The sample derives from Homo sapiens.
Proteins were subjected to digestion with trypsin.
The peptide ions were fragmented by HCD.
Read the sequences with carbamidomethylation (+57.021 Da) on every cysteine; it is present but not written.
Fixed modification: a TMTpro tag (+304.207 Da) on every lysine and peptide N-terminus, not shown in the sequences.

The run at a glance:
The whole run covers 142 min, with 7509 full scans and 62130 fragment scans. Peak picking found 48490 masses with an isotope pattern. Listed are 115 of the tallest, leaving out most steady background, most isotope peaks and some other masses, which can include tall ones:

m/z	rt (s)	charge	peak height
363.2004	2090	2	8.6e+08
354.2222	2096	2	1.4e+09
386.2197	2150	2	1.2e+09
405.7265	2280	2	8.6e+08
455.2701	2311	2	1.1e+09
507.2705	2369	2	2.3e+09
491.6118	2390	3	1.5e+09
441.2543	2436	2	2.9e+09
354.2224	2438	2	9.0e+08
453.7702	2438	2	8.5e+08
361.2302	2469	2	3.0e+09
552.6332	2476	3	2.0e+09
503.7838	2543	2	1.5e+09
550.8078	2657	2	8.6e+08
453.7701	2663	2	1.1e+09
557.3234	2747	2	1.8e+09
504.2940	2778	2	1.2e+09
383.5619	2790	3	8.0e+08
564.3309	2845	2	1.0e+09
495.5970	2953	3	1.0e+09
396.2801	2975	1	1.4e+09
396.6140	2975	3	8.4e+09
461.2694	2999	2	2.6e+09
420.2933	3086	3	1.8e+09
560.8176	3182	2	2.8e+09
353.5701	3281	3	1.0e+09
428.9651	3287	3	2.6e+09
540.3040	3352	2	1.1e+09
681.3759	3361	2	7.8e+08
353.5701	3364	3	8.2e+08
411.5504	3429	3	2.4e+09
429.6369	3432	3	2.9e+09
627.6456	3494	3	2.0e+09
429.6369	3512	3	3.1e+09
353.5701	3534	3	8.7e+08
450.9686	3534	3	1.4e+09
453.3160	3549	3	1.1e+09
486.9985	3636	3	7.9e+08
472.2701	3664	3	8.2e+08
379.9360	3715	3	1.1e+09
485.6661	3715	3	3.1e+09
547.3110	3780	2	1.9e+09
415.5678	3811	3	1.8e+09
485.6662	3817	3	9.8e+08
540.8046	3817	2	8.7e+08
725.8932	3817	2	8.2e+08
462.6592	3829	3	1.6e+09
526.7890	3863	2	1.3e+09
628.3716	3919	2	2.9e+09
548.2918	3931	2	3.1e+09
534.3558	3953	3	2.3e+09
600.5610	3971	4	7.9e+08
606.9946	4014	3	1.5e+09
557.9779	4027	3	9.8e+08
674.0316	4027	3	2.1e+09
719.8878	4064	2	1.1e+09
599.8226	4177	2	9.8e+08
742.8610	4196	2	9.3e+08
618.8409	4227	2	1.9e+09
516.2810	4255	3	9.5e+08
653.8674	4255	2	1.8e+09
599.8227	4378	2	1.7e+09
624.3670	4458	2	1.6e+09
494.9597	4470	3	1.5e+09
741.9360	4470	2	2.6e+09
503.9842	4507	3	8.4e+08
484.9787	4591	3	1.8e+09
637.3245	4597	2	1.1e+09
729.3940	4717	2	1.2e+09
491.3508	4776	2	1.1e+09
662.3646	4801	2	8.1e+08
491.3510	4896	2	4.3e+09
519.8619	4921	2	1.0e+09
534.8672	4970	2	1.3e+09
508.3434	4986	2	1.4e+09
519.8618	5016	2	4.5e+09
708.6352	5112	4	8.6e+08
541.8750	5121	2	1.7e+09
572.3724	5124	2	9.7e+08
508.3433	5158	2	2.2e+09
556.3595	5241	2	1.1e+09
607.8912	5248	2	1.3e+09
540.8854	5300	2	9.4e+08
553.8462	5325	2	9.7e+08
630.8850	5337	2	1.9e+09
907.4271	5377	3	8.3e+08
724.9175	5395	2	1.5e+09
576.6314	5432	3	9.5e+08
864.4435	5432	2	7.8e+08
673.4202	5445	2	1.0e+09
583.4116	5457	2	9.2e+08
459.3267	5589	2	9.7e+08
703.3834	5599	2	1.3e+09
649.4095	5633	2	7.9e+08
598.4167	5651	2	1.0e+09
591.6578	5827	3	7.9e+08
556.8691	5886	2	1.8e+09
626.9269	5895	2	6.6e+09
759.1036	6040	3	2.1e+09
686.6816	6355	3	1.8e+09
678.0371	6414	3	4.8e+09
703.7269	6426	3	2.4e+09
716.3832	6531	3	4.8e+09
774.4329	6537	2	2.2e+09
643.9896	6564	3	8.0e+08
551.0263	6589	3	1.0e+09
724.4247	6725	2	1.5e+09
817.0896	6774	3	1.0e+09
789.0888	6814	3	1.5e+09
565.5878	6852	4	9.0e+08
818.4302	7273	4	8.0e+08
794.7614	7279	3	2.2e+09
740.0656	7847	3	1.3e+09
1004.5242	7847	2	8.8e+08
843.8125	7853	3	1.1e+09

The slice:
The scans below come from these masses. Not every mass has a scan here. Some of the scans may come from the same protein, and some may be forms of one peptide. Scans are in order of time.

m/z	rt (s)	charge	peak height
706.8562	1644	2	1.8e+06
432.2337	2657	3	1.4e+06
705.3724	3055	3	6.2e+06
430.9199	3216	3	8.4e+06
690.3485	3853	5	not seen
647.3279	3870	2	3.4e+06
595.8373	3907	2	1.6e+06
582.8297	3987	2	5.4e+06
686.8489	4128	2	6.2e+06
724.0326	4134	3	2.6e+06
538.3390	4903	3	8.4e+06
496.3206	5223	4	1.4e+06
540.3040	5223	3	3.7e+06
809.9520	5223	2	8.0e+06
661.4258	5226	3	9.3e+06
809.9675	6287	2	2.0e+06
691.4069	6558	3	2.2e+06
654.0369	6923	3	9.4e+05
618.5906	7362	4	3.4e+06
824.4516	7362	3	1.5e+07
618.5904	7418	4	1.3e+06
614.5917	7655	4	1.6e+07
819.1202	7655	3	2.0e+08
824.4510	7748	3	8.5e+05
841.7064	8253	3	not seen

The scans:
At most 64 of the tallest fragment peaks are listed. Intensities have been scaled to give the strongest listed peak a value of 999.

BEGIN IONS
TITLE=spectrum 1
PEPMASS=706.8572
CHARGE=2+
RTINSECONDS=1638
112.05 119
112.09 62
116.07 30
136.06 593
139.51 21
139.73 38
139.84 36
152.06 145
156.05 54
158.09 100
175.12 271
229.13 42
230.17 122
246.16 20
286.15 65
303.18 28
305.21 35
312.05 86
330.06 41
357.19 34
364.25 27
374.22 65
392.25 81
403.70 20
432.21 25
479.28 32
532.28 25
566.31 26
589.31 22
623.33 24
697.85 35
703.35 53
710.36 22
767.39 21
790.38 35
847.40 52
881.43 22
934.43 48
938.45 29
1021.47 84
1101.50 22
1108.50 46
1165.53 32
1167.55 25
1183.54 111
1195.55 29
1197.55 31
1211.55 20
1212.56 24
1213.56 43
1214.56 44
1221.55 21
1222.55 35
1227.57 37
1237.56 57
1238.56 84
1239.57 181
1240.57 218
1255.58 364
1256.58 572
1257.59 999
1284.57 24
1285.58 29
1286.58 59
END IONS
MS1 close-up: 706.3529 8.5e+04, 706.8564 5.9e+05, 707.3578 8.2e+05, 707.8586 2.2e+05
ID: SSSGSGGGGTAGAR
Probability: 0.99
From: CUE domain-containing protein 1 (CUEDC1, Q9NWM3)
Ion assignments:
y1 +R: 175.12
y2 +A: 246.16
y3 +G: 303.18
y4 +A: 374.22
y6 +GT: 532.28
y7 +G: 589.31
y9 +GG: 703.35
y10 +S: 790.38
y11 +G: 847.40
y12 +S: 934.43
y13 +S: 1021.47
b1 +S: 392.25
b2 +S: 479.28
b3 +S: 566.31
b4 +G: 623.33
b5 +S: 710.36
b6 +G: 767.39
b8 +GG: 881.43
b9 +G: 938.45
b12 +TAG: 1167.55
y1-NH3: 158.09
y2-NH3: 229.13
y3-NH3: 286.15
y4-NH3: 357.19
a1: 364.25
precursor-H2O 2+: 697.85
immonium R-NH3: 112.09
cleaved tag: 305.21

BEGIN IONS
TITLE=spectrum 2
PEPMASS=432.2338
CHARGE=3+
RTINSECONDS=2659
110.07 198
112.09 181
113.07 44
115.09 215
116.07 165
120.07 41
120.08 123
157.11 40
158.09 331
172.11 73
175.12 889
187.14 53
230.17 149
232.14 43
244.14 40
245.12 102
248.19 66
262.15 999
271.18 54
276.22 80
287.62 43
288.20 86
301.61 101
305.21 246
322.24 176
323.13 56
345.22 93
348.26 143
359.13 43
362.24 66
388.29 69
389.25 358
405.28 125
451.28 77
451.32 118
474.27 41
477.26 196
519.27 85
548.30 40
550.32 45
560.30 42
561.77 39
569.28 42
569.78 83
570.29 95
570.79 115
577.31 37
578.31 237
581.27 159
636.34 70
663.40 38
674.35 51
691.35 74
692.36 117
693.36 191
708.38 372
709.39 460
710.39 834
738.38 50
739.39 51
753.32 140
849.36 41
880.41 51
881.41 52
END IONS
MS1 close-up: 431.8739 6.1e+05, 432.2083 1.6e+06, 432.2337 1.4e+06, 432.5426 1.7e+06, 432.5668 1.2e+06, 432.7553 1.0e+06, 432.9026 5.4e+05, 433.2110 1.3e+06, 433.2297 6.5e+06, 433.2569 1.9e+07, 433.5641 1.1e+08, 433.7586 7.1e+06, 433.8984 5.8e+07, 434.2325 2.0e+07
ID: CRAEELGR
Probability: 0.98
From: Mitochondrial potassium channel ATP-binding subunit (ABCB8, Q9NUT2)
Ion assignments:
y1 +R: 175.12
y2 +G: 232.14
y3 +L: 345.22
y4 +E: 474.27
y6 +AE: 674.35
y1-H2O: 157.11
y1-NH3: 158.09
immonium R-NH3: 112.09
cleaved tag: 305.21

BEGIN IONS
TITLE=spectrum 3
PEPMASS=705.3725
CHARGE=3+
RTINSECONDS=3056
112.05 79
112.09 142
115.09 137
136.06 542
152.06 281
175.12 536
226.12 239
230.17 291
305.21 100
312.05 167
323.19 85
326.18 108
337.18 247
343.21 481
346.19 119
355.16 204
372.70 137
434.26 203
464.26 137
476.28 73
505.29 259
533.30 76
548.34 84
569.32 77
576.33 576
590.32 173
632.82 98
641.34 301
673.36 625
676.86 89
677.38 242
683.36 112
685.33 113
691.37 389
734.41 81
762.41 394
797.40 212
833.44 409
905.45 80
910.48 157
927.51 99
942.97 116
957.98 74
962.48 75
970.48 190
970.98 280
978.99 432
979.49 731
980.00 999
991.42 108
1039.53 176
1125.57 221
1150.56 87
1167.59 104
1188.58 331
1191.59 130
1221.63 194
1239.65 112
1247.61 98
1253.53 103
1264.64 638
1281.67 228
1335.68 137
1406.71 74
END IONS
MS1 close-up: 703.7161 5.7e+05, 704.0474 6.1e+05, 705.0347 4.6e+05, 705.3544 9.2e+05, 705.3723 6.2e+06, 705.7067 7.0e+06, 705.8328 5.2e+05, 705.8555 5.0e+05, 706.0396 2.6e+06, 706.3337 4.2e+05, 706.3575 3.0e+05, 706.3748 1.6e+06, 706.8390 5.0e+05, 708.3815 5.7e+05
ID: GGGGGTAAPQELNNSRPAR
Probability: 0.99
From: CUE domain-containing protein 1 (CUEDC1, Q9NWM3)
Ion assignments:
y1 +R: 175.12
y3 +PA: 343.21
y8: 927.51
y8 2+: 464.26
y11 +PQE: 1281.67
y11 2+: 641.34
y12 2+ +A: 676.86
b3 +GGG: 476.28
b4 +G: 533.30
b5 +G: 590.32
b6 +T: 691.37
b7 +A: 762.41
b8 +A: 833.44
y3-NH3: 326.18
y5-NH3: 569.32
y6-NH3: 683.36
y7-NH3: 797.40
y8-NH3: 910.48
y9-NH3: 1039.53
y10-NH3: 1167.59
y11-NH3: 1264.64
y11-NH3 2+: 632.82
y12-NH3: 1335.68
y13-NH3: 1406.71
b6-H2O: 673.36
a7: 734.41
internal-PQ: 226.12
internal-PQE: 355.16
immonium R-NH3: 112.09
cleaved tag: 305.21

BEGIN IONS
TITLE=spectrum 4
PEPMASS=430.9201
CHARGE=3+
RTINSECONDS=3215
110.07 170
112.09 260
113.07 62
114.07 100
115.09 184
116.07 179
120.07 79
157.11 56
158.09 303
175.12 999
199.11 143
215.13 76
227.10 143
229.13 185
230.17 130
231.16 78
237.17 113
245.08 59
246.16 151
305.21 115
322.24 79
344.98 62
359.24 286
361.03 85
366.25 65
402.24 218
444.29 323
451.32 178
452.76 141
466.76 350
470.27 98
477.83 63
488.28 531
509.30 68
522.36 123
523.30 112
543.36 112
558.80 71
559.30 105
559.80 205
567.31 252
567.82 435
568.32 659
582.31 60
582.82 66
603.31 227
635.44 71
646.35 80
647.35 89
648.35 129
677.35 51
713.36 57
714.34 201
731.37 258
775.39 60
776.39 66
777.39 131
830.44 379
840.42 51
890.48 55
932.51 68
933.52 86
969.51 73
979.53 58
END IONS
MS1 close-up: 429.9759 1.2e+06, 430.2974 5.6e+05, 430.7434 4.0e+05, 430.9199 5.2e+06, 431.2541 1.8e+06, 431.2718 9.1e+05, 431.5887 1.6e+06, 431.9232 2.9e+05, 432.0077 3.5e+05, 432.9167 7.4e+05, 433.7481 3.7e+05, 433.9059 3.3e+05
ID: RVQDELAR
Probability: 0.99
From: E3 ubiquitin-protein ligase TRIM32 (TRIM32, Q13049)
Ion assignments:
y1 +R: 175.12
y2 +A: 246.16
y3 +L: 359.24
y4 +E: 488.28
y5 +D: 603.31
y6 +Q: 731.37
y7 +V: 830.44
b1 2+ +R: 231.16
b4 2+ +VQD: 402.24
b5 +E: 932.51
b5 2+: 466.76
b6 2+ +L: 523.30
y1-H2O: 157.11
y1-NH3: 158.09
y2-NH3: 229.13
y4-H2O: 470.27
y6-H2O: 713.36
y6-NH3: 714.34
b2-NH3: 543.36
internal-DE: 245.08
immonium R-NH3: 112.09
cleaved tag: 305.21

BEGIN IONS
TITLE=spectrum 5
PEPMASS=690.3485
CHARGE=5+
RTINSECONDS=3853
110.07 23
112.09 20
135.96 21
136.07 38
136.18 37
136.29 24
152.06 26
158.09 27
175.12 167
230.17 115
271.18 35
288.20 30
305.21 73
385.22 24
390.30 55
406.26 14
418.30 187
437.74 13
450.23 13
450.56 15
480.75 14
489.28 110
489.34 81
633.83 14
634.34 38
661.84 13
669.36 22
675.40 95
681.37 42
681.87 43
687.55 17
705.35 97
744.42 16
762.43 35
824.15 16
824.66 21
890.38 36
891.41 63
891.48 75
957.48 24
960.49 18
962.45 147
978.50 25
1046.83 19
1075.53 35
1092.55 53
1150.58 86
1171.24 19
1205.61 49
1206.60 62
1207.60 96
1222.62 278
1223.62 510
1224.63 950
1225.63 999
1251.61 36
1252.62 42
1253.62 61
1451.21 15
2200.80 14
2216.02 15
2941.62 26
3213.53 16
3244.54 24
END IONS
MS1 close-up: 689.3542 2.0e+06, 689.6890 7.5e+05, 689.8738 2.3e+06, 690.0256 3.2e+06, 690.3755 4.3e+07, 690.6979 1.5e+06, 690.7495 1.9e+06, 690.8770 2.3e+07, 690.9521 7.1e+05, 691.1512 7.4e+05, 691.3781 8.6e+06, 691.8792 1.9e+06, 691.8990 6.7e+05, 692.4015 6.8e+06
ID: no confident match
Seems to contain ions of: LAGESESNLR (2+, m/z 690.37): y1 175.12, y2 288.20, y4 489.28, b2 489.34, b4 675.40, y6 705.35, b5 762.43, y8 891.41, b6 891.48, y9 962.45, b7 978.50, b8 1092.55

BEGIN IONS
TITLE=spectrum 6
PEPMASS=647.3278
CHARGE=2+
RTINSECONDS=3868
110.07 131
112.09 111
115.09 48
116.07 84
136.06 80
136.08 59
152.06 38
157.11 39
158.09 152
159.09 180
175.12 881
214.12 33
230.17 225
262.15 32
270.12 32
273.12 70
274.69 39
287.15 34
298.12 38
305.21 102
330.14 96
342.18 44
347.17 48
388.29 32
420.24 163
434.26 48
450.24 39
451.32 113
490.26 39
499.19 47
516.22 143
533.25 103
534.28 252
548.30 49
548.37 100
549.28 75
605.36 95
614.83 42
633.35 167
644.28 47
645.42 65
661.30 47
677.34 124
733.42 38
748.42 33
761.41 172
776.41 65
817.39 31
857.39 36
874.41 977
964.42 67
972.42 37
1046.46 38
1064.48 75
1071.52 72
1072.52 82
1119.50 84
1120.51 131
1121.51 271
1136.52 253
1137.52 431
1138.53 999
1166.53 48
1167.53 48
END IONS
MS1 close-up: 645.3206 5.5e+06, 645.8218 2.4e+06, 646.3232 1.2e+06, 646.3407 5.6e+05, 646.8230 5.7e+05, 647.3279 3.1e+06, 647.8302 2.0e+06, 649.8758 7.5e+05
ID: DGGVQWGDR
Probability: 0.99
From: Immunoglobulin superfamily member 3 (IGSF3, O75054)
Ion assignments:
y1 +R: 175.12
y3 +GD: 347.17
y4 +W: 533.25
y5 +Q: 661.30
y7 +GV: 817.39
y8 +G: 874.41
b1 +D: 420.24
b3 +GG: 534.28
b4 +V: 633.35
b5 +Q: 761.41
y1-H2O: 157.11
y1-NH3: 158.09
y2-NH3: 273.12
y3-NH3: 330.14
y4-NH3: 516.22
y5-NH3: 644.28
y8-NH3: 857.39
a4: 605.36
a5: 733.42
internal-GGV: 214.12
internal-GGVQ: 342.18
immonium R-NH3: 112.09
immonium W: 159.09
cleaved tag: 305.21

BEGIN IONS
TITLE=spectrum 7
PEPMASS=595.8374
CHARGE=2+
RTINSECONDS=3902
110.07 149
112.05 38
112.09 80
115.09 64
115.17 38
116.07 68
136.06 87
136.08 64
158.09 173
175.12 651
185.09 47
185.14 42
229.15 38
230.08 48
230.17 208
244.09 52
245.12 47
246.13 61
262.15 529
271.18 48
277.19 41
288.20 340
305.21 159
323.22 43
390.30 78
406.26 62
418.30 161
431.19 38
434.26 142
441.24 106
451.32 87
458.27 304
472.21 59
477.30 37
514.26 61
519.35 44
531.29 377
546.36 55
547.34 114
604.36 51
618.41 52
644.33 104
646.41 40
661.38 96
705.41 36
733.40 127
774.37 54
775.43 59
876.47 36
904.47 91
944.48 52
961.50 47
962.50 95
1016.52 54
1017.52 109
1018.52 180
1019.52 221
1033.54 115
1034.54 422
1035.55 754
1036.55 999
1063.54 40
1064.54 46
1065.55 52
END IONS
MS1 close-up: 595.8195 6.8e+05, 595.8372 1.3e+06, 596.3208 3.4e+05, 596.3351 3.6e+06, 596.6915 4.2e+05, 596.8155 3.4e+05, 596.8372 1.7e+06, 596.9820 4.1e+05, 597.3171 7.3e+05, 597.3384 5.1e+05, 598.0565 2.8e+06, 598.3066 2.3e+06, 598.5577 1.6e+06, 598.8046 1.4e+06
ID: LEGEPSVR
Probability: 0.95
From: Mitotic deacetylase-associated SANT domain protein (MIDEAS, Q6PJG2)
Ion assignments:
y1 +R: 175.12
y4 +PSV: 458.27
y6 +GE: 644.33
b1 +L: 418.30
b2 +E: 547.34
b3 +G: 604.36
b4 +E: 733.40
y1-NH3: 158.09
y4-NH3: 441.24
a1: 390.30
a2: 519.35
a4: 705.41
immonium R-NH3: 112.09
cleaved tag: 305.21

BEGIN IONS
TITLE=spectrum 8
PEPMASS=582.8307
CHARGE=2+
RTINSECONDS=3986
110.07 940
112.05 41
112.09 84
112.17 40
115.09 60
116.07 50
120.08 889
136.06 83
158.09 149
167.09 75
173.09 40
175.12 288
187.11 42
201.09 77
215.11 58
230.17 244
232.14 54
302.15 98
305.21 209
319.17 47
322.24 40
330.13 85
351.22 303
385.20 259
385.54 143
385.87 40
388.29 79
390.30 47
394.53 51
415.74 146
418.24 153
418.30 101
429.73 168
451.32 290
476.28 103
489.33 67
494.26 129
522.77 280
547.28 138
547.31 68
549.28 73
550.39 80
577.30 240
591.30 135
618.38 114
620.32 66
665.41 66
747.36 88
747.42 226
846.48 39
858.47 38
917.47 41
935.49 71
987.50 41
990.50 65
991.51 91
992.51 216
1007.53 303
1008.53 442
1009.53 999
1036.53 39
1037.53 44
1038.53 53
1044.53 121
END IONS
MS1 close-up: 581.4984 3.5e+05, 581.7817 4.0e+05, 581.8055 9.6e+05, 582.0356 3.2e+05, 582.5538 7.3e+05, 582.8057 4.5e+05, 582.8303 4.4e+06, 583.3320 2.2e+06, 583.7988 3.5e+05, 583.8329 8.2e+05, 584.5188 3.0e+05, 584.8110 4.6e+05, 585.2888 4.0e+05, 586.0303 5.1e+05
ID: LAEEVSGR
Probability: 0.99
From: Immunoglobulin superfamily member 3 (IGSF3, O75054)
Ion assignments:
y1 +R: 175.12
y2 +G: 232.14
y3 +S: 319.17
y4 +V: 418.24
y5 +E: 547.28
y7 +AE: 747.36
b1 +L: 418.30
b2 +A: 489.33
b3 +E: 618.38
b4 +E: 747.42
b5 +V: 846.48
y1-NH3: 158.09
y2-NH3: 215.11
y3-NH3: 302.15
a1: 390.30
immonium R-NH3: 112.09
cleaved tag: 305.21

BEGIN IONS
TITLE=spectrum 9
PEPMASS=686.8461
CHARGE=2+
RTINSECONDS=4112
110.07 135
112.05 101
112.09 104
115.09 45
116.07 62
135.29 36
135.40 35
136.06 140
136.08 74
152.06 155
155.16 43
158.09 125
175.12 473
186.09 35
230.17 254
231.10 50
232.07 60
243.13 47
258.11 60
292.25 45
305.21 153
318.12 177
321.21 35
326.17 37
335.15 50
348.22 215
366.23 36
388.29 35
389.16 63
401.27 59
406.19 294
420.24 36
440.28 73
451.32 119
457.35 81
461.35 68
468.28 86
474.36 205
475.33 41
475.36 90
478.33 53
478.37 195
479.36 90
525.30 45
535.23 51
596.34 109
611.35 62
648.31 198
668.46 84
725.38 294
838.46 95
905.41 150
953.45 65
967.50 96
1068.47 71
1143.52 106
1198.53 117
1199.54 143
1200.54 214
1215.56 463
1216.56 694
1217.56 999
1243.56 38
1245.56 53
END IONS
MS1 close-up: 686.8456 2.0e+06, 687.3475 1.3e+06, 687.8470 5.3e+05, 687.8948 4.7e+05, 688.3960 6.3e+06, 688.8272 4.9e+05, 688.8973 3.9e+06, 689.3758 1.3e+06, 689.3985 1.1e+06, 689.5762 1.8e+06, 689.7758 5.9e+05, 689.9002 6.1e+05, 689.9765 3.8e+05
ID: YGAELEACR
Probability: 0.99
From: Mitochondrial potassium channel ATP-binding subunit (ABCB8, Q9NUT2)
Ion assignments:
y1 +R: 175.12
y2 +C: 335.15
y3 +A: 406.19
y4 +E: 535.23
y5 +L: 648.31
y8 +GAE: 905.41
b1 +Y: 468.28
b2 +G: 525.30
b3 +A: 596.34
b4 +E: 725.38
b5 +L: 838.46
b6 +E: 967.50
y1-NH3: 158.09
y2-NH3: 318.12
y3-NH3: 389.16
a1: 440.28
internal-GAE: 258.11
immonium R-NH3: 112.09
immonium Y: 136.08
cleaved tag: 305.21

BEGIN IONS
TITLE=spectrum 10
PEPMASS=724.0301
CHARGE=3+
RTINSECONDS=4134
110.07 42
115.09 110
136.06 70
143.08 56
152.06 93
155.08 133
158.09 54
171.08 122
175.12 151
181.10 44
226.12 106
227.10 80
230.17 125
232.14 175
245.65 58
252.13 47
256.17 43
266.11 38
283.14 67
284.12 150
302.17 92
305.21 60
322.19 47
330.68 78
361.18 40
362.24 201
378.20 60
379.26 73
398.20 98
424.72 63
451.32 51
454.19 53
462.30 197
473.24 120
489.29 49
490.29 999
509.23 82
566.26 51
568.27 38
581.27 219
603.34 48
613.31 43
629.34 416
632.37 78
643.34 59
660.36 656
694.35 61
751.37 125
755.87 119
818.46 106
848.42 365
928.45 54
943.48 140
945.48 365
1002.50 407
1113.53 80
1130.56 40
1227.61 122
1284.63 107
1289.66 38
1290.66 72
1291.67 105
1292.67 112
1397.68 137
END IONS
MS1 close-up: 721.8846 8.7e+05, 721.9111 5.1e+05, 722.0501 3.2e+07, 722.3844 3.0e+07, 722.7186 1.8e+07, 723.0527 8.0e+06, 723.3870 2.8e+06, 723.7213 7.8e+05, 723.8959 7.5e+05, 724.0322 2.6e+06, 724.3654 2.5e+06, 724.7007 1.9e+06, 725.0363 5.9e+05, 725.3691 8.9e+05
ID: GQP[+15.9949]GP[+15.9949]P[+15.9949]GPQGPPGIGYEGR
Probability: 0.90
From: Collagen alpha-1(XVIII) chain (COL18A1, P39060)
Ion assignments:
y1 +R: 175.12
y2 +G: 232.14
y3 +E: 361.18
y3 2+: 181.10
y5 +GY: 581.27
y6 +I: 694.35
y7 +G: 751.37
y8 +P: 848.42
y8 2+: 424.72
y9 +P: 945.48
y9 2+: 473.24
y10 +G: 1002.50
y11 +Q: 1130.56
y12 +P: 1227.61
y13 +G: 1284.63
y14 +P[+15.9949]: 1397.68
y15 2+ +P[+15.9949]: 755.87
b1 +G: 362.24
b2 +Q: 490.29
b3 +P[+15.9949]: 603.34
b4 +G: 660.36
b7 +P[+15.9949]P[+15.9949]G: 943.48
y1-NH3: 158.09
y9-NH3: 928.45
y11-NH3: 1113.53
b4-NH3: 643.34
a2: 462.30
a4: 632.37
internal-P[+15.9949]G-CO: 143.08
internal-GP: 155.08
internal-P[+15.9949]G: 171.08
internal-PQ: 226.12
internal-P[+15.9949]P[+15.9949]: 227.10
internal-GPP: 252.13
internal-GPQ: 283.14
internal-P[+15.9949]GP[+15.9949]: 284.12
internal-P[+15.9949]GP[+15.9949]P[+15.9949]G: 454.19
internal-P[+15.9949]P[+15.9949]GPQ: 509.23
internal-P[+15.9949]P[+15.9949]GPQG: 566.26
cleaved tag: 305.21

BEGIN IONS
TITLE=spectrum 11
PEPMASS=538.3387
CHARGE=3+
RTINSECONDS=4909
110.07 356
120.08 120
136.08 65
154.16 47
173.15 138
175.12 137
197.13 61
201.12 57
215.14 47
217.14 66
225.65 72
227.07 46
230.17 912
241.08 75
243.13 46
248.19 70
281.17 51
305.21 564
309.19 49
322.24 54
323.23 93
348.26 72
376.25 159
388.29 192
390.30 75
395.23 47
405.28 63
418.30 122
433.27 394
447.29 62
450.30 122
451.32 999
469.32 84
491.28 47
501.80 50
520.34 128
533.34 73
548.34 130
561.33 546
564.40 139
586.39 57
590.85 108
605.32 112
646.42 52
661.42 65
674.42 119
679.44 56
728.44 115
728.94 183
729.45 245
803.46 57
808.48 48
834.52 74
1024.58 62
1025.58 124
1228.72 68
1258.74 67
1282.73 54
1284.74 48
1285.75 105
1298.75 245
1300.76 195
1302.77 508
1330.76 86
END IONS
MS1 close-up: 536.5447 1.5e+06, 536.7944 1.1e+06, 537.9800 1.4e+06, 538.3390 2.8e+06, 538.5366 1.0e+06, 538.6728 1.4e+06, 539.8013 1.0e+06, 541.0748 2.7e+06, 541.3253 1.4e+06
ID: AATITPFRK
Probability: 0.99
From: NAD(P) transhydrogenase, mitochondrial (NNT, Q13423)
Ion assignments:
y1 +K: 451.32
y6 2+: 533.34
b1 +A: 376.25
b2 +A: 447.29
b3 +T: 548.34
b4 +I: 661.42
y4-NH3: 834.52
a1: 348.26
a3: 520.34
immonium F: 120.08
cleaved tag: 305.21

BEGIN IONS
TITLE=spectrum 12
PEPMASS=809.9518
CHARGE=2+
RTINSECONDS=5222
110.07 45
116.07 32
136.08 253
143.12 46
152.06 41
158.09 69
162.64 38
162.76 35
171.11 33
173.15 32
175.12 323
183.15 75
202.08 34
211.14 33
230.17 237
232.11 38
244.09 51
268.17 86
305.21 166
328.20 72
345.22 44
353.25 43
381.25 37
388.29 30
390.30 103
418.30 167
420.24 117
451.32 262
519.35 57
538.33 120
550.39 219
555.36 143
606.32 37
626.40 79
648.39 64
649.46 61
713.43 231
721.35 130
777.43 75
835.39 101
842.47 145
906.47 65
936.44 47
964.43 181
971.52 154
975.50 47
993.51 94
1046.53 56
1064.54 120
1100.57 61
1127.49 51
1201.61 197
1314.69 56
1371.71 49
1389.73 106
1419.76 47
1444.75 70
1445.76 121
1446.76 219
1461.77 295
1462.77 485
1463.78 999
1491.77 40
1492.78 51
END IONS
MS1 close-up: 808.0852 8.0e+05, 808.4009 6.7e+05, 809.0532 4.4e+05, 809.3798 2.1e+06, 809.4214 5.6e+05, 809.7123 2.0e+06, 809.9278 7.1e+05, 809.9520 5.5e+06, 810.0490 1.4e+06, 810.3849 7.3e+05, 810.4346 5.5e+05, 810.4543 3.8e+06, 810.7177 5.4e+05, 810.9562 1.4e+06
ID: LTEEESAPIGIR
Probability: 0.99
From: Immunoglobulin superfamily member 3 (IGSF3, O75054)
Ion assignments:
y1 +R: 175.12
y3 +GI: 345.22
y5 +PI: 555.36
y6 +A: 626.40
y7 +S: 713.43
y8 +E: 842.47
y9 +E: 971.52
y10 +E: 1100.57
y11 +T: 1201.61
b1 +L: 418.30
b2 +T: 519.35
b3 +E: 648.39
b4 +E: 777.43
b5 +E: 906.47
b6 +S: 993.51
b7 +A: 1064.54
y1-NH3: 158.09
y3-NH3: 328.20
y5-NH3: 538.33
b6-H2O: 975.50
b7-H2O: 1046.53
a1: 390.30
internal-PIG: 268.17
internal-PIGI: 381.25
cleaved tag: 305.21

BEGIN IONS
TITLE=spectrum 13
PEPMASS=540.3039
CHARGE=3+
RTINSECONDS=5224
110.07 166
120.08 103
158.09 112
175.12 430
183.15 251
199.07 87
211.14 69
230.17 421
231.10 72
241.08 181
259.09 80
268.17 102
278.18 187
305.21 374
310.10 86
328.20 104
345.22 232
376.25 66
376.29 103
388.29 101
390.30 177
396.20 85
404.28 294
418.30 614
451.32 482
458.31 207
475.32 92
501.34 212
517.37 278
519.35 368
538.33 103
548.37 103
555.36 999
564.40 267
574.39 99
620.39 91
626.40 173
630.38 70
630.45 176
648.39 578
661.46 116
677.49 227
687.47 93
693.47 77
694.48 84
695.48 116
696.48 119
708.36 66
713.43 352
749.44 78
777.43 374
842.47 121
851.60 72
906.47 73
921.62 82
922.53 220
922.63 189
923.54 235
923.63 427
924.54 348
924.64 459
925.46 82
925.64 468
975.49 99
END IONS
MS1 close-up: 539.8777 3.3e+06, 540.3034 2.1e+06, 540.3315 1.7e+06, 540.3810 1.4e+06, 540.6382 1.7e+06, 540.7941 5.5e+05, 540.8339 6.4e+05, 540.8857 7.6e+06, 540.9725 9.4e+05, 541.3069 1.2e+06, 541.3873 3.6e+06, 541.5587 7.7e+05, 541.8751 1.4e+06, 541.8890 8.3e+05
Same neutral mass as scan 12, in a different charge state and at about the same time. Recurring here: scan 12's b4, b5, y1, y3, y5, y6, y7 and y8.
ID: LTEEESAPIGIR
Probability: 0.99
From: Immunoglobulin superfamily member 3 (IGSF3, O75054)
Ion assignments:
y1 +R: 175.12
y3 +GI: 345.22
y4 +I: 458.31
y5 +P: 555.36
y5 2+: 278.18
y6 +A: 626.40
y7 +S: 713.43
y8 +E: 842.47
b1 +L: 418.30
b2 +T: 519.35
b3 +E: 648.39
b4 +E: 777.43
b5 +E: 906.47
y1-NH3: 158.09
y3-NH3: 328.20
y5-NH3: 538.33
b2-H2O: 501.34
b3-H2O: 630.38
b6-H2O: 975.49
a1: 390.30
a3: 620.39
a4: 749.44
internal-PI-CO: 183.15
internal-PI: 211.14
internal-TE: 231.10
internal-EE-H2O: 241.08
internal-EE: 259.09
internal-PIG: 268.17
cleaved tag: 305.21

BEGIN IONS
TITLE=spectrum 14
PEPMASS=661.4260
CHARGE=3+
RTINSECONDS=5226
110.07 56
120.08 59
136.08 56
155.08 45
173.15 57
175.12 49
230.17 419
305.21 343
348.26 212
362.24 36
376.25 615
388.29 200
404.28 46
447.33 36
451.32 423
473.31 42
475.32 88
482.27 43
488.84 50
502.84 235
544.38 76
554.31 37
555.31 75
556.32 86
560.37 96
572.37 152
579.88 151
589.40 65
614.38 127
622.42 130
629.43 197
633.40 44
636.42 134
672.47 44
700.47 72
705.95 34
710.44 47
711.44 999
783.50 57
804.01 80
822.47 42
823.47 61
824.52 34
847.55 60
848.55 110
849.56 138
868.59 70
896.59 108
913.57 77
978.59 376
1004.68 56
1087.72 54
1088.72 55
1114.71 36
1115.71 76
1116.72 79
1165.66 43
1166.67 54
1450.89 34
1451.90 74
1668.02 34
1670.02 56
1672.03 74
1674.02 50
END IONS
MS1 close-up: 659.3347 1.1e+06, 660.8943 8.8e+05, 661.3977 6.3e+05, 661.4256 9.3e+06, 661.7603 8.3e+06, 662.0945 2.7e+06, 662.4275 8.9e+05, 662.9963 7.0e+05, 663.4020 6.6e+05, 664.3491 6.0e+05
ID: APVKPGIPYK
Probability: 0.99
From: NAD(P) transhydrogenase, mitochondrial (NNT, Q13423)
Ion assignments:
y1 +K: 451.32
y2 +Y: 614.38
y3 +P: 711.44
y4 +I: 824.52
y6 +PG: 978.59
y7 2+ +K: 705.95
y9 2+ +PV: 804.01
b1 +A: 376.25
b2 +P: 473.31
b3 +V: 572.37
b4 2+ +K: 502.84
b6 2+ +PG: 579.88
b7 2+ +I: 636.42
a1: 348.26
a3: 544.38
internal-PG: 155.08
internal-PVK: 629.43
internal-KPGI: 700.47
internal-PVKPG: 783.50
internal-PVKPGI: 896.59
immonium Y: 136.08
cleaved tag: 305.21

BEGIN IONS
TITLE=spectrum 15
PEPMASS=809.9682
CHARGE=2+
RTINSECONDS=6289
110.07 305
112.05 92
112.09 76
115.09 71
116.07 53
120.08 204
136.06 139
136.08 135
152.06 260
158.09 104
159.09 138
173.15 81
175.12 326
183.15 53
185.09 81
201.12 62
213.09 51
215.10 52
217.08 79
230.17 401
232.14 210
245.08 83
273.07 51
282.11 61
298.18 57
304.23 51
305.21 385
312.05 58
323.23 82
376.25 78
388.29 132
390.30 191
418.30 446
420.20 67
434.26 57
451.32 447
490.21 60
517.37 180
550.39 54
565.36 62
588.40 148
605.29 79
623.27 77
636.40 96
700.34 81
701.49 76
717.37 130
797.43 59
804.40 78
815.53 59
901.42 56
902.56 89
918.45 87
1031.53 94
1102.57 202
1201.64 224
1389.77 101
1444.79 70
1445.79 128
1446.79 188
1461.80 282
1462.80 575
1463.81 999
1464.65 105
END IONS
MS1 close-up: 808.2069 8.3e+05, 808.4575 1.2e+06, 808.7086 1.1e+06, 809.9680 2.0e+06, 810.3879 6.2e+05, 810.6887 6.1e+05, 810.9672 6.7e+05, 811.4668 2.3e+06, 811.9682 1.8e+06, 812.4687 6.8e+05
ID: LVALNSPLSGGMR
Probability: 0.99
From: Collagen alpha-1(XVIII) chain (COL18A1, P39060)
Ion assignments:
y1 +R: 175.12
y4 +GGM: 420.20
y7 +PLS: 717.37
y8 +S: 804.40
y9 +N: 918.45
y10 +L: 1031.53
y11 +A: 1102.57
y12 +V: 1201.64
b1 +L: 418.30
b2 +V: 517.37
b3 +A: 588.40
b4 +L: 701.49
b5 +N: 815.53
b6 +S: 902.56
y1-NH3: 158.09
y5-NH3: 490.21
y7-NH3: 700.34
y9-NH3: 901.42
a1: 390.30
internal-SPL: 298.18
immonium R-NH3: 112.09
cleaved tag: 305.21

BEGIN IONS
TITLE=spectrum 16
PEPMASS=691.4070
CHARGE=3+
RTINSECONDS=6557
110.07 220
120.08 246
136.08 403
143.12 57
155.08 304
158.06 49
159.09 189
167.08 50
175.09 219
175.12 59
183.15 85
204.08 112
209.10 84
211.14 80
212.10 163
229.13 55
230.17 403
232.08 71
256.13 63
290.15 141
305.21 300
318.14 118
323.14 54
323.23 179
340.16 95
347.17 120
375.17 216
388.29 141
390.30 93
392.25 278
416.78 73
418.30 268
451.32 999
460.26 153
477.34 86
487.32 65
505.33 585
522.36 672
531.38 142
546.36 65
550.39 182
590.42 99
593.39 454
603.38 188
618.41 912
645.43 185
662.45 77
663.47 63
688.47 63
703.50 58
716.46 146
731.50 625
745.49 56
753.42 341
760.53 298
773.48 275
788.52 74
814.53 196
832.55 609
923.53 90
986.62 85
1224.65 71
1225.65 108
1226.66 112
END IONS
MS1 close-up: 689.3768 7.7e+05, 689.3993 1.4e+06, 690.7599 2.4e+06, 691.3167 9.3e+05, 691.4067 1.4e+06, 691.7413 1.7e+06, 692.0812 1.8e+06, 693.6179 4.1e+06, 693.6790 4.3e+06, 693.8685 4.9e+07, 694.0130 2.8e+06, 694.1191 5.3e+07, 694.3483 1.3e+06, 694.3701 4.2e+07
ID: SIIITPGYGLCAAK
Probability: 0.99
From: NAD(P) transhydrogenase, mitochondrial (NNT, Q13423)
Ion assignments:
y1 +K: 451.32
y2 +A: 522.36
y3 +A: 593.39
y4 +C: 753.42
y6 +GL: 923.53
b1 +S: 392.25
b2 +I: 505.33
b3 +I: 618.41
b4 +I: 731.50
b5 +T: 832.55
b7 +PG: 986.62
b2-H2O: 487.32
b5-H2O: 814.53
a2: 477.34
a3: 590.42
a4: 703.50
internal-PG: 155.08
internal-CA-CO: 204.08
internal-CA: 232.08
internal-TPG: 256.13
internal-PGY: 318.14
internal-PGYG: 375.17
immonium Y: 136.08
cleaved tag: 305.21

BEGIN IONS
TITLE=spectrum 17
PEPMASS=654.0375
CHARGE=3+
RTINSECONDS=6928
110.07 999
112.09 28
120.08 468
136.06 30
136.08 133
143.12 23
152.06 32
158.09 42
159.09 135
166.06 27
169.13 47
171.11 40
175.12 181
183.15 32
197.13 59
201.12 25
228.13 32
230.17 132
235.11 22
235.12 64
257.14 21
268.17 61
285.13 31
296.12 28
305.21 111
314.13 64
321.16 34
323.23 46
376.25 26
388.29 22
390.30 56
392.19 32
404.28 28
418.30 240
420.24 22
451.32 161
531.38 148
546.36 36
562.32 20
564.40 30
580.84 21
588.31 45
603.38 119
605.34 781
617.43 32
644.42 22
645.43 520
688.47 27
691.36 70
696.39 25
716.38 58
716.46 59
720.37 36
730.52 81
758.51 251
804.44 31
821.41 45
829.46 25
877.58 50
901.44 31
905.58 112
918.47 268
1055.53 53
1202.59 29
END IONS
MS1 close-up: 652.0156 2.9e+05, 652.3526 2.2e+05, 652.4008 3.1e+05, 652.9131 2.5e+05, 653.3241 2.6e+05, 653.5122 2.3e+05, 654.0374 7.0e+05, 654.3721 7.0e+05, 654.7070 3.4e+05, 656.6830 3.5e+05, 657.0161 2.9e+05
ID: LLNIFHPTDPVAYR
Probability: 0.99
From: Phospholipase DDHD1 (DDHD1, Q8NEL9)
Ion assignments:
y1 +R: 175.12
y5: 605.34
y6 +D: 720.37
y7 +T: 821.41
y8 +P: 918.47
y9 +H: 1055.53
y10 +F: 1202.59
b1 +L: 418.30
b2 +L: 531.38
b3 +N: 645.43
b4 +I: 758.51
b5 +F: 905.58
y1-NH3: 158.09
y2-NH3: 321.16
y3-NH3: 392.19
y5-NH3: 588.31
y8-NH3: 901.44
a1: 390.30
a3: 617.43
a4: 730.52
a5: 877.58
internal-VA-CO: 143.12
internal-PV-CO: 169.13
internal-VA: 171.11
internal-PV: 197.13
internal-LN: 228.13
internal-AY: 235.11
internal-HP: 235.12
internal-FH-CO: 257.14
internal-PVA: 268.17
internal-FH: 285.13
internal-PTD-H2O: 296.12
internal-PTD: 314.13
immonium H: 110.07
immonium R-NH3: 112.09
immonium F: 120.08
immonium Y: 136.08
cleaved tag: 305.21

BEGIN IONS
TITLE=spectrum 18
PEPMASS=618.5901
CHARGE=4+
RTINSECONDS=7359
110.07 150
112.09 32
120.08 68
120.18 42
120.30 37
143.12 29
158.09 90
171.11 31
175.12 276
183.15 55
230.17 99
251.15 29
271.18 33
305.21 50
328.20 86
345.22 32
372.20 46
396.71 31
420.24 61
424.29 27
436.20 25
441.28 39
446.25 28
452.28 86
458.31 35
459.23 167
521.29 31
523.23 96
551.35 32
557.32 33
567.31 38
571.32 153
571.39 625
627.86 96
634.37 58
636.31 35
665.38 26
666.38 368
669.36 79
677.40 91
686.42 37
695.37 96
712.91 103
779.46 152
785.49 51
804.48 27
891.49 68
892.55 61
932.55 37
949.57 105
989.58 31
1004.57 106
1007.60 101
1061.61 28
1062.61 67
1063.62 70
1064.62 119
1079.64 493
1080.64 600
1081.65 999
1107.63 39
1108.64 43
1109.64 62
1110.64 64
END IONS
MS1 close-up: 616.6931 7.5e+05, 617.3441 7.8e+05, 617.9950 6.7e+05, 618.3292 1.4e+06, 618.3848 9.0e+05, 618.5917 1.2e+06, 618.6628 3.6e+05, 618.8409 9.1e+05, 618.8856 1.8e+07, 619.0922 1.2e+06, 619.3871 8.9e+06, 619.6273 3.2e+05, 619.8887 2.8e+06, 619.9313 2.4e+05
ID: DFQPVLHLVALNSPLSGGM[+15.9949]R
Probability: 0.99
From: Collagen alpha-1(XVIII) chain (COL18A1, P39060)
Ion assignments:
y1 +R: 175.12
y4 +GGM[+15.9949]: 436.20
y5 +S: 523.23
y6 +L: 636.31
b1 +D: 420.24
b2 +F: 567.31
b3 +Q: 695.37
b5 +PV: 891.49
b6 +L: 1004.57
b7 2+ +H: 571.32
b8 2+ +L: 627.86
b9 2+ +V: 677.40
b10 2+ +A: 712.91
y1-NH3: 158.09
y4-CH4SO: 372.20
y5-CH4SO: 459.23
y7-CH4SO: 669.36
immonium H: 110.07
immonium R-NH3: 112.09
immonium F: 120.08
cleaved tag: 305.21
Probably co-isolated: FVDILGLR (2+, m/z 618.89): y3 345.22, y4 458.31, b2 551.35, y5 571.39, b3 666.38, y6 686.42, b4 779.46, y7 785.49, b5 892.55, b6 949.57

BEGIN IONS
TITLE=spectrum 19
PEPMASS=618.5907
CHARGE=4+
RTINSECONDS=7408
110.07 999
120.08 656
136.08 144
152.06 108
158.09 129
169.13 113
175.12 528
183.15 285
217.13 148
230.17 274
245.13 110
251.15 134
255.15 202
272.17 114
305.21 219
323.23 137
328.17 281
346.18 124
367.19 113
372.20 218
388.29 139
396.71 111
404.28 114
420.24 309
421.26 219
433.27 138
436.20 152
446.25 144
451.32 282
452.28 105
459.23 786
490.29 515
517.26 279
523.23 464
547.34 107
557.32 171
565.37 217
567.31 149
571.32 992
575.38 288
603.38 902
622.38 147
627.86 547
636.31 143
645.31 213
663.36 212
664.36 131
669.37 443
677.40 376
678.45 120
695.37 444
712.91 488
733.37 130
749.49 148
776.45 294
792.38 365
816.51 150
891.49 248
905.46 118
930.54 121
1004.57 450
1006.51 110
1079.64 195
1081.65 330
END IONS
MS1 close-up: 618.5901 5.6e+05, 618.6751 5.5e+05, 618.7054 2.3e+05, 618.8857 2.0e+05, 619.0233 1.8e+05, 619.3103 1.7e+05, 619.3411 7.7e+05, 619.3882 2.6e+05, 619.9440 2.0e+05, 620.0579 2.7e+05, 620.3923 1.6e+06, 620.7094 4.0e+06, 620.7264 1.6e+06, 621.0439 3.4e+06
The same precursor as scan 18. The peaks in common include scan 18's b7 2+, b8 2+, b9 2+, b10 2+, y1, y4, y5 and y6.
ID: DFQPVLHLVALNSPLSGGM[+15.9949]R
Probability: 0.99
From: Collagen alpha-1(XVIII) chain (COL18A1, P39060)
Ion assignments:
y1 +R: 175.12
y4 +GGM[+15.9949]: 436.20
y5 +S: 523.23
y6 +L: 636.31
y7 +P: 733.37
y7 2+: 367.19
b1 +D: 420.24
b2 +F: 567.31
b3 +Q: 695.37
b5 +PV: 891.49
b6 +L: 1004.57
b7 2+ +H: 571.32
b8 2+ +L: 627.86
b9 2+ +V: 677.40
b10 2+ +A: 712.91
y1-NH3: 158.09
y4-CH4SO: 372.20
y5-CH4SO: 459.23
y7-CH4SO: 669.37
internal-LH: 251.15
internal-HLVA: 421.26
immonium H: 110.07
immonium F: 120.08
cleaved tag: 305.21

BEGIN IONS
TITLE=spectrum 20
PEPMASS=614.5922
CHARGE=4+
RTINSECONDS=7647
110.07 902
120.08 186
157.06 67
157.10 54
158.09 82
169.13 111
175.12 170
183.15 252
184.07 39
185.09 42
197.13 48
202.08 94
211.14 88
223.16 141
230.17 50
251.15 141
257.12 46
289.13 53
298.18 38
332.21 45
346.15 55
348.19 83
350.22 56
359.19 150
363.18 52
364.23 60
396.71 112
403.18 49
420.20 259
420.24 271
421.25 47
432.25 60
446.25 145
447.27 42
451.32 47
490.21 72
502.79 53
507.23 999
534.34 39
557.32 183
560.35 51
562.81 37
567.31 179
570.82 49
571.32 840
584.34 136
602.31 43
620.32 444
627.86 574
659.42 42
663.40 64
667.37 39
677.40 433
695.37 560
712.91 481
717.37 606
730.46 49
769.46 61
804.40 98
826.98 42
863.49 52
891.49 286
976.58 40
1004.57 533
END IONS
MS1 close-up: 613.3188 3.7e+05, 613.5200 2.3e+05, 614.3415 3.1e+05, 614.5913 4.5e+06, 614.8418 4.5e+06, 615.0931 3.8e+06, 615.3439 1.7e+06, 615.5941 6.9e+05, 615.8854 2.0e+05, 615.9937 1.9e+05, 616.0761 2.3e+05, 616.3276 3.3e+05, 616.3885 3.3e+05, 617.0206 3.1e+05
Relative to scan 18, this peptide measures about 15.99 Da lighter. The peaks in common include that scan's b3, b5, b6, b7 2+, b8 2+, b9 2+, b10 2+ and y1. Moved by the same mass: scan 18's y4 to 420.20, y5 to 507.23, y6 to 620.32.
ID: DFQPVLHLVALNSPLSGGMR
Probability: 0.99
From: Collagen alpha-1(XVIII) chain (COL18A1, P39060)
Ion assignments:
y1 +R: 175.12
y3 +GM: 363.18
y4 +G: 420.20
y5 +S: 507.23
y6 +L: 620.32
y7 +P: 717.37
y7 2+: 359.19
y8 +S: 804.40
b1 +D: 420.24
b2 +F: 567.31
b3 +Q: 695.37
b5 +PV: 891.49
b6 +L: 1004.57
b7 2+ +H: 571.32
b8 2+ +L: 627.86
b9 2+ +V: 677.40
b10 2+ +A: 712.91
b11 2+ +L: 769.46
y1-NH3: 158.09
y2-NH3: 289.13
y3-NH3: 346.15
y4-NH3: 403.18
y5-NH3: 490.21
y6-H2O: 602.31
b7-NH3 2+: 562.81
a3: 667.37
a5: 863.49
a6: 976.58
internal-SP-CO: 157.10
internal-PV-CO: 169.13
internal-PL-CO: 183.15
internal-NS-H2O: 184.07
internal-SP: 185.09
internal-PV: 197.13
internal-NS: 202.08
internal-PL: 211.14
internal-LH-CO: 223.16
internal-LH: 251.15
internal-SPL: 298.18
internal-VLH: 350.22
internal-LHL: 364.23
internal-HLVA: 421.25
internal-PVLH: 447.27
internal-PVLHL: 560.35
internal-PVLHLV: 659.42
immonium H: 110.07
immonium F: 120.08

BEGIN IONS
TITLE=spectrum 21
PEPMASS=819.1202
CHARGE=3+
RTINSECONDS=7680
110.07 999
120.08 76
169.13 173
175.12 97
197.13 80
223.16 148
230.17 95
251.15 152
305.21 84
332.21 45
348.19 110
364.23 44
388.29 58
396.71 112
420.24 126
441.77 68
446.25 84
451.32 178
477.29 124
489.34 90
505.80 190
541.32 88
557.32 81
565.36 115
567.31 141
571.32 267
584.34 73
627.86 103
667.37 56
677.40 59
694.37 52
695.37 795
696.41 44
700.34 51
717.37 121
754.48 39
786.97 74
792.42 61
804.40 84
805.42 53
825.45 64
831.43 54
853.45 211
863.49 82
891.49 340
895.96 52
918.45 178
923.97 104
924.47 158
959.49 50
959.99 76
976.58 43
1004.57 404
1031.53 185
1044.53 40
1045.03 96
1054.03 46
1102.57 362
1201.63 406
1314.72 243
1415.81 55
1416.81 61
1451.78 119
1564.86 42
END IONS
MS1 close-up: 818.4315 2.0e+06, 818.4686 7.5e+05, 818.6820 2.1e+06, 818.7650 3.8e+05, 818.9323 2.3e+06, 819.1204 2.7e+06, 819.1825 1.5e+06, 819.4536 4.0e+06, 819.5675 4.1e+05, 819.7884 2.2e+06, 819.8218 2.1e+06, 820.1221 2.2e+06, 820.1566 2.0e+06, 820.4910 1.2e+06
Same neutral mass as scan 20, in a different charge state. Recurring here: scan 20's b5, b6, b7 2+, b8 2+, b9 2+, y1, y7 and y8.
ID: DFQPVLHLVALNSPLSGGMR
Probability: 0.99
From: Collagen alpha-1(XVIII) chain (COL18A1, P39060)
Ion assignments:
y1 +R: 175.12
y7: 717.37
y8 +S: 804.40
y9 +N: 918.45
y10 +L: 1031.53
y11 +A: 1102.57
y12 +V: 1201.63
y13 +L: 1314.72
y14 +H: 1451.78
y15 +L: 1564.86
b1 +D: 420.24
b2 +F: 567.31
b3 +Q: 695.37
b4 +P: 792.42
b5 +V: 891.49
b6 +L: 1004.57
b7 2+ +H: 571.32
b8 2+ +L: 627.86
b9 2+ +V: 677.40
y7-NH3: 700.34
a3: 667.37
a5: 863.49
a6: 976.58
internal-PV-CO: 169.13
internal-PV: 197.13
internal-LH-CO: 223.16
internal-LH: 251.15
internal-LHL: 364.23
immonium H: 110.07
immonium F: 120.08
cleaved tag: 305.21

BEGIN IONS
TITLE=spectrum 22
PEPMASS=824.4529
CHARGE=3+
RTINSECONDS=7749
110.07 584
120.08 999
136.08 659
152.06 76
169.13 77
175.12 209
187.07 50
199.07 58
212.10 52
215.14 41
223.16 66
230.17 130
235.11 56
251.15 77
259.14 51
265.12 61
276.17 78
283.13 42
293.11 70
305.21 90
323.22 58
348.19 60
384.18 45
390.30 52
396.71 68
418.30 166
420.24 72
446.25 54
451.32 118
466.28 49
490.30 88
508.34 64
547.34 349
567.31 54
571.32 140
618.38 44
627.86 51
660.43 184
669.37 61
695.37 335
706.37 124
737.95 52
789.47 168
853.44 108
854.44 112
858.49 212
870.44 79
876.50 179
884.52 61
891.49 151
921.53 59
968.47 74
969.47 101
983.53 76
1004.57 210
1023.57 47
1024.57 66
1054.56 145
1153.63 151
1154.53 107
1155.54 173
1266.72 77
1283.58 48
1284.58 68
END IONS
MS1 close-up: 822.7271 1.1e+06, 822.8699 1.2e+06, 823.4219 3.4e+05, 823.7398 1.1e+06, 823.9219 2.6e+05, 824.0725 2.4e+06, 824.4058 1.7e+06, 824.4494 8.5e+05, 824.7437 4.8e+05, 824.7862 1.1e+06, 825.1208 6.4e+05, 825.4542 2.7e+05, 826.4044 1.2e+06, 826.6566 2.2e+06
Same neutral mass as scan 19, in a different charge state, but 6 min later. Recurring here: scan 19's b1, b2, b3, b5, b6, b7 2+, b8 2+ and y1.
ID: DFQPVLHLVALNSPLSGGM[+15.9949]R
Probability: 0.90
From: Collagen alpha-1(XVIII) chain (COL18A1, P39060)
Ion assignments:
y1 +R: 175.12
b1 +D: 420.24
b2 +F: 567.31
b3 +Q: 695.37
b5 +PV: 891.49
b6 +L: 1004.57
b7 2+ +H: 571.32
b8 2+ +L: 627.86
y7-CH4SO: 669.37
y9-CH4SO: 870.44
y10-CH4SO: 983.53
y11-CH4SO: 1054.56
y12-CH4SO: 1153.63
y13-CH4SO: 1266.72
immonium H: 110.07
immonium F: 120.08
cleaved tag: 305.21
Probably co-isolated: IEIESFYEGEDFSETLTR (3+, m/z 823.74): y2 276.17, y4 490.30, b2 547.34, b3 660.43, y6 706.37, b4 789.47, y7 853.44, b5 876.50, y8 968.47, b6 1023.57, y10 1154.53, y11 1283.58

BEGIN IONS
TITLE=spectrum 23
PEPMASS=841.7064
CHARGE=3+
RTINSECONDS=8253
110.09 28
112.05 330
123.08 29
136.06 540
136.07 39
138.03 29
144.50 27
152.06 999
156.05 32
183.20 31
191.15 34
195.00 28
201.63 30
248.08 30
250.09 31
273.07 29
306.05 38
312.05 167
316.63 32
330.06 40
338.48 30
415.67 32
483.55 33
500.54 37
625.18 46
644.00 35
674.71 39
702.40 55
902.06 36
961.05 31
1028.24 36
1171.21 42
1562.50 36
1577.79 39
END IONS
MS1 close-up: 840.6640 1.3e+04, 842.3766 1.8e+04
ID: unknown

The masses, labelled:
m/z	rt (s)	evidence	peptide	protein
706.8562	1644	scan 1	SSSGSGGGGTAGAR	CUEDC1
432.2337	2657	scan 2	CRAEELGR	ABCB8
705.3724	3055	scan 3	GGGGGTAAPQELNNSRPAR	CUEDC1
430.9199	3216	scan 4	RVQDELAR	TRIM32
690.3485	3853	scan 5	unknown	-
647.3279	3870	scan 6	DGGVQWGDR	IGSF3
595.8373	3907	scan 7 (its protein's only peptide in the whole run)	LEGEPSVR	MIDEAS (rests on one peptide)
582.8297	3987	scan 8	LAEEVSGR	IGSF3
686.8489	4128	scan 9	YGAELEACR	ABCB8
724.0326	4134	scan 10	GQP[+15.9949]GP[+15.9949]P[+15.9949]GPQGPPGIGYEGR	COL18A1
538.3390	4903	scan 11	AATITPFRK	NNT
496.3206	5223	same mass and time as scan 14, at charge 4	APVKPGIPYK	NNT
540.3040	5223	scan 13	LTEEESAPIGIR	IGSF3
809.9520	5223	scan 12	LTEEESAPIGIR	IGSF3
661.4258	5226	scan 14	APVKPGIPYK	NNT
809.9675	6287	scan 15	LVALNSPLSGGMR	COL18A1
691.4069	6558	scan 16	SIIITPGYGLCAAK	NNT
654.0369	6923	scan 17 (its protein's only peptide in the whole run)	LLNIFHPTDPVAYR	DDHD1 (rests on one peptide)
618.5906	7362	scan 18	DFQPVLHLVALNSPLSGGM[+15.9949]R	COL18A1
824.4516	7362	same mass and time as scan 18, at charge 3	DFQPVLHLVALNSPLSGGM[+15.9949]R	COL18A1
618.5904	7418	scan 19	DFQPVLHLVALNSPLSGGM[+15.9949]R	COL18A1
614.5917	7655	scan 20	DFQPVLHLVALNSPLSGGMR	COL18A1
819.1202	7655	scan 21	DFQPVLHLVALNSPLSGGMR	COL18A1
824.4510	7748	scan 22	DFQPVLHLVALNSPLSGGM[+15.9949]R	COL18A1
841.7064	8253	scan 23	unknown	-

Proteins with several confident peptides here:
- Scans 1 and 3: 2 peptides of CUE domain-containing protein 1 (CUEDC1, Q9NWM3). These scans cover residues 8-40 of its 386 residues.
- Scans 2 and 9: 2 peptides of Mitochondrial potassium channel ATP-binding subunit (ABCB8, Q9NUT2). These scans cover residues 357-373 of its 735 residues.
- Scans 6, 8, 12 and 13: 3 peptides of Immunoglobulin superfamily member 3 (IGSF3, O75054). These scans cover residues 601-609, 798-805 and 1096-1107 of its 1194 residues.
- Scans 10, 15, 18, 19, 20, 21 and 22: 3 peptides of Collagen alpha-1(XVIII) chain (COL18A1, P39060). These scans cover residues 1380-1398 and 1576-1595 of its 1754 residues.
- Scans 11, 14 and 16: 3 peptides of NAD(P) transhydrogenase, mitochondrial (NNT, Q13423). These scans cover residues 46-55, 463-471 and 926-939 of its 1086 residues.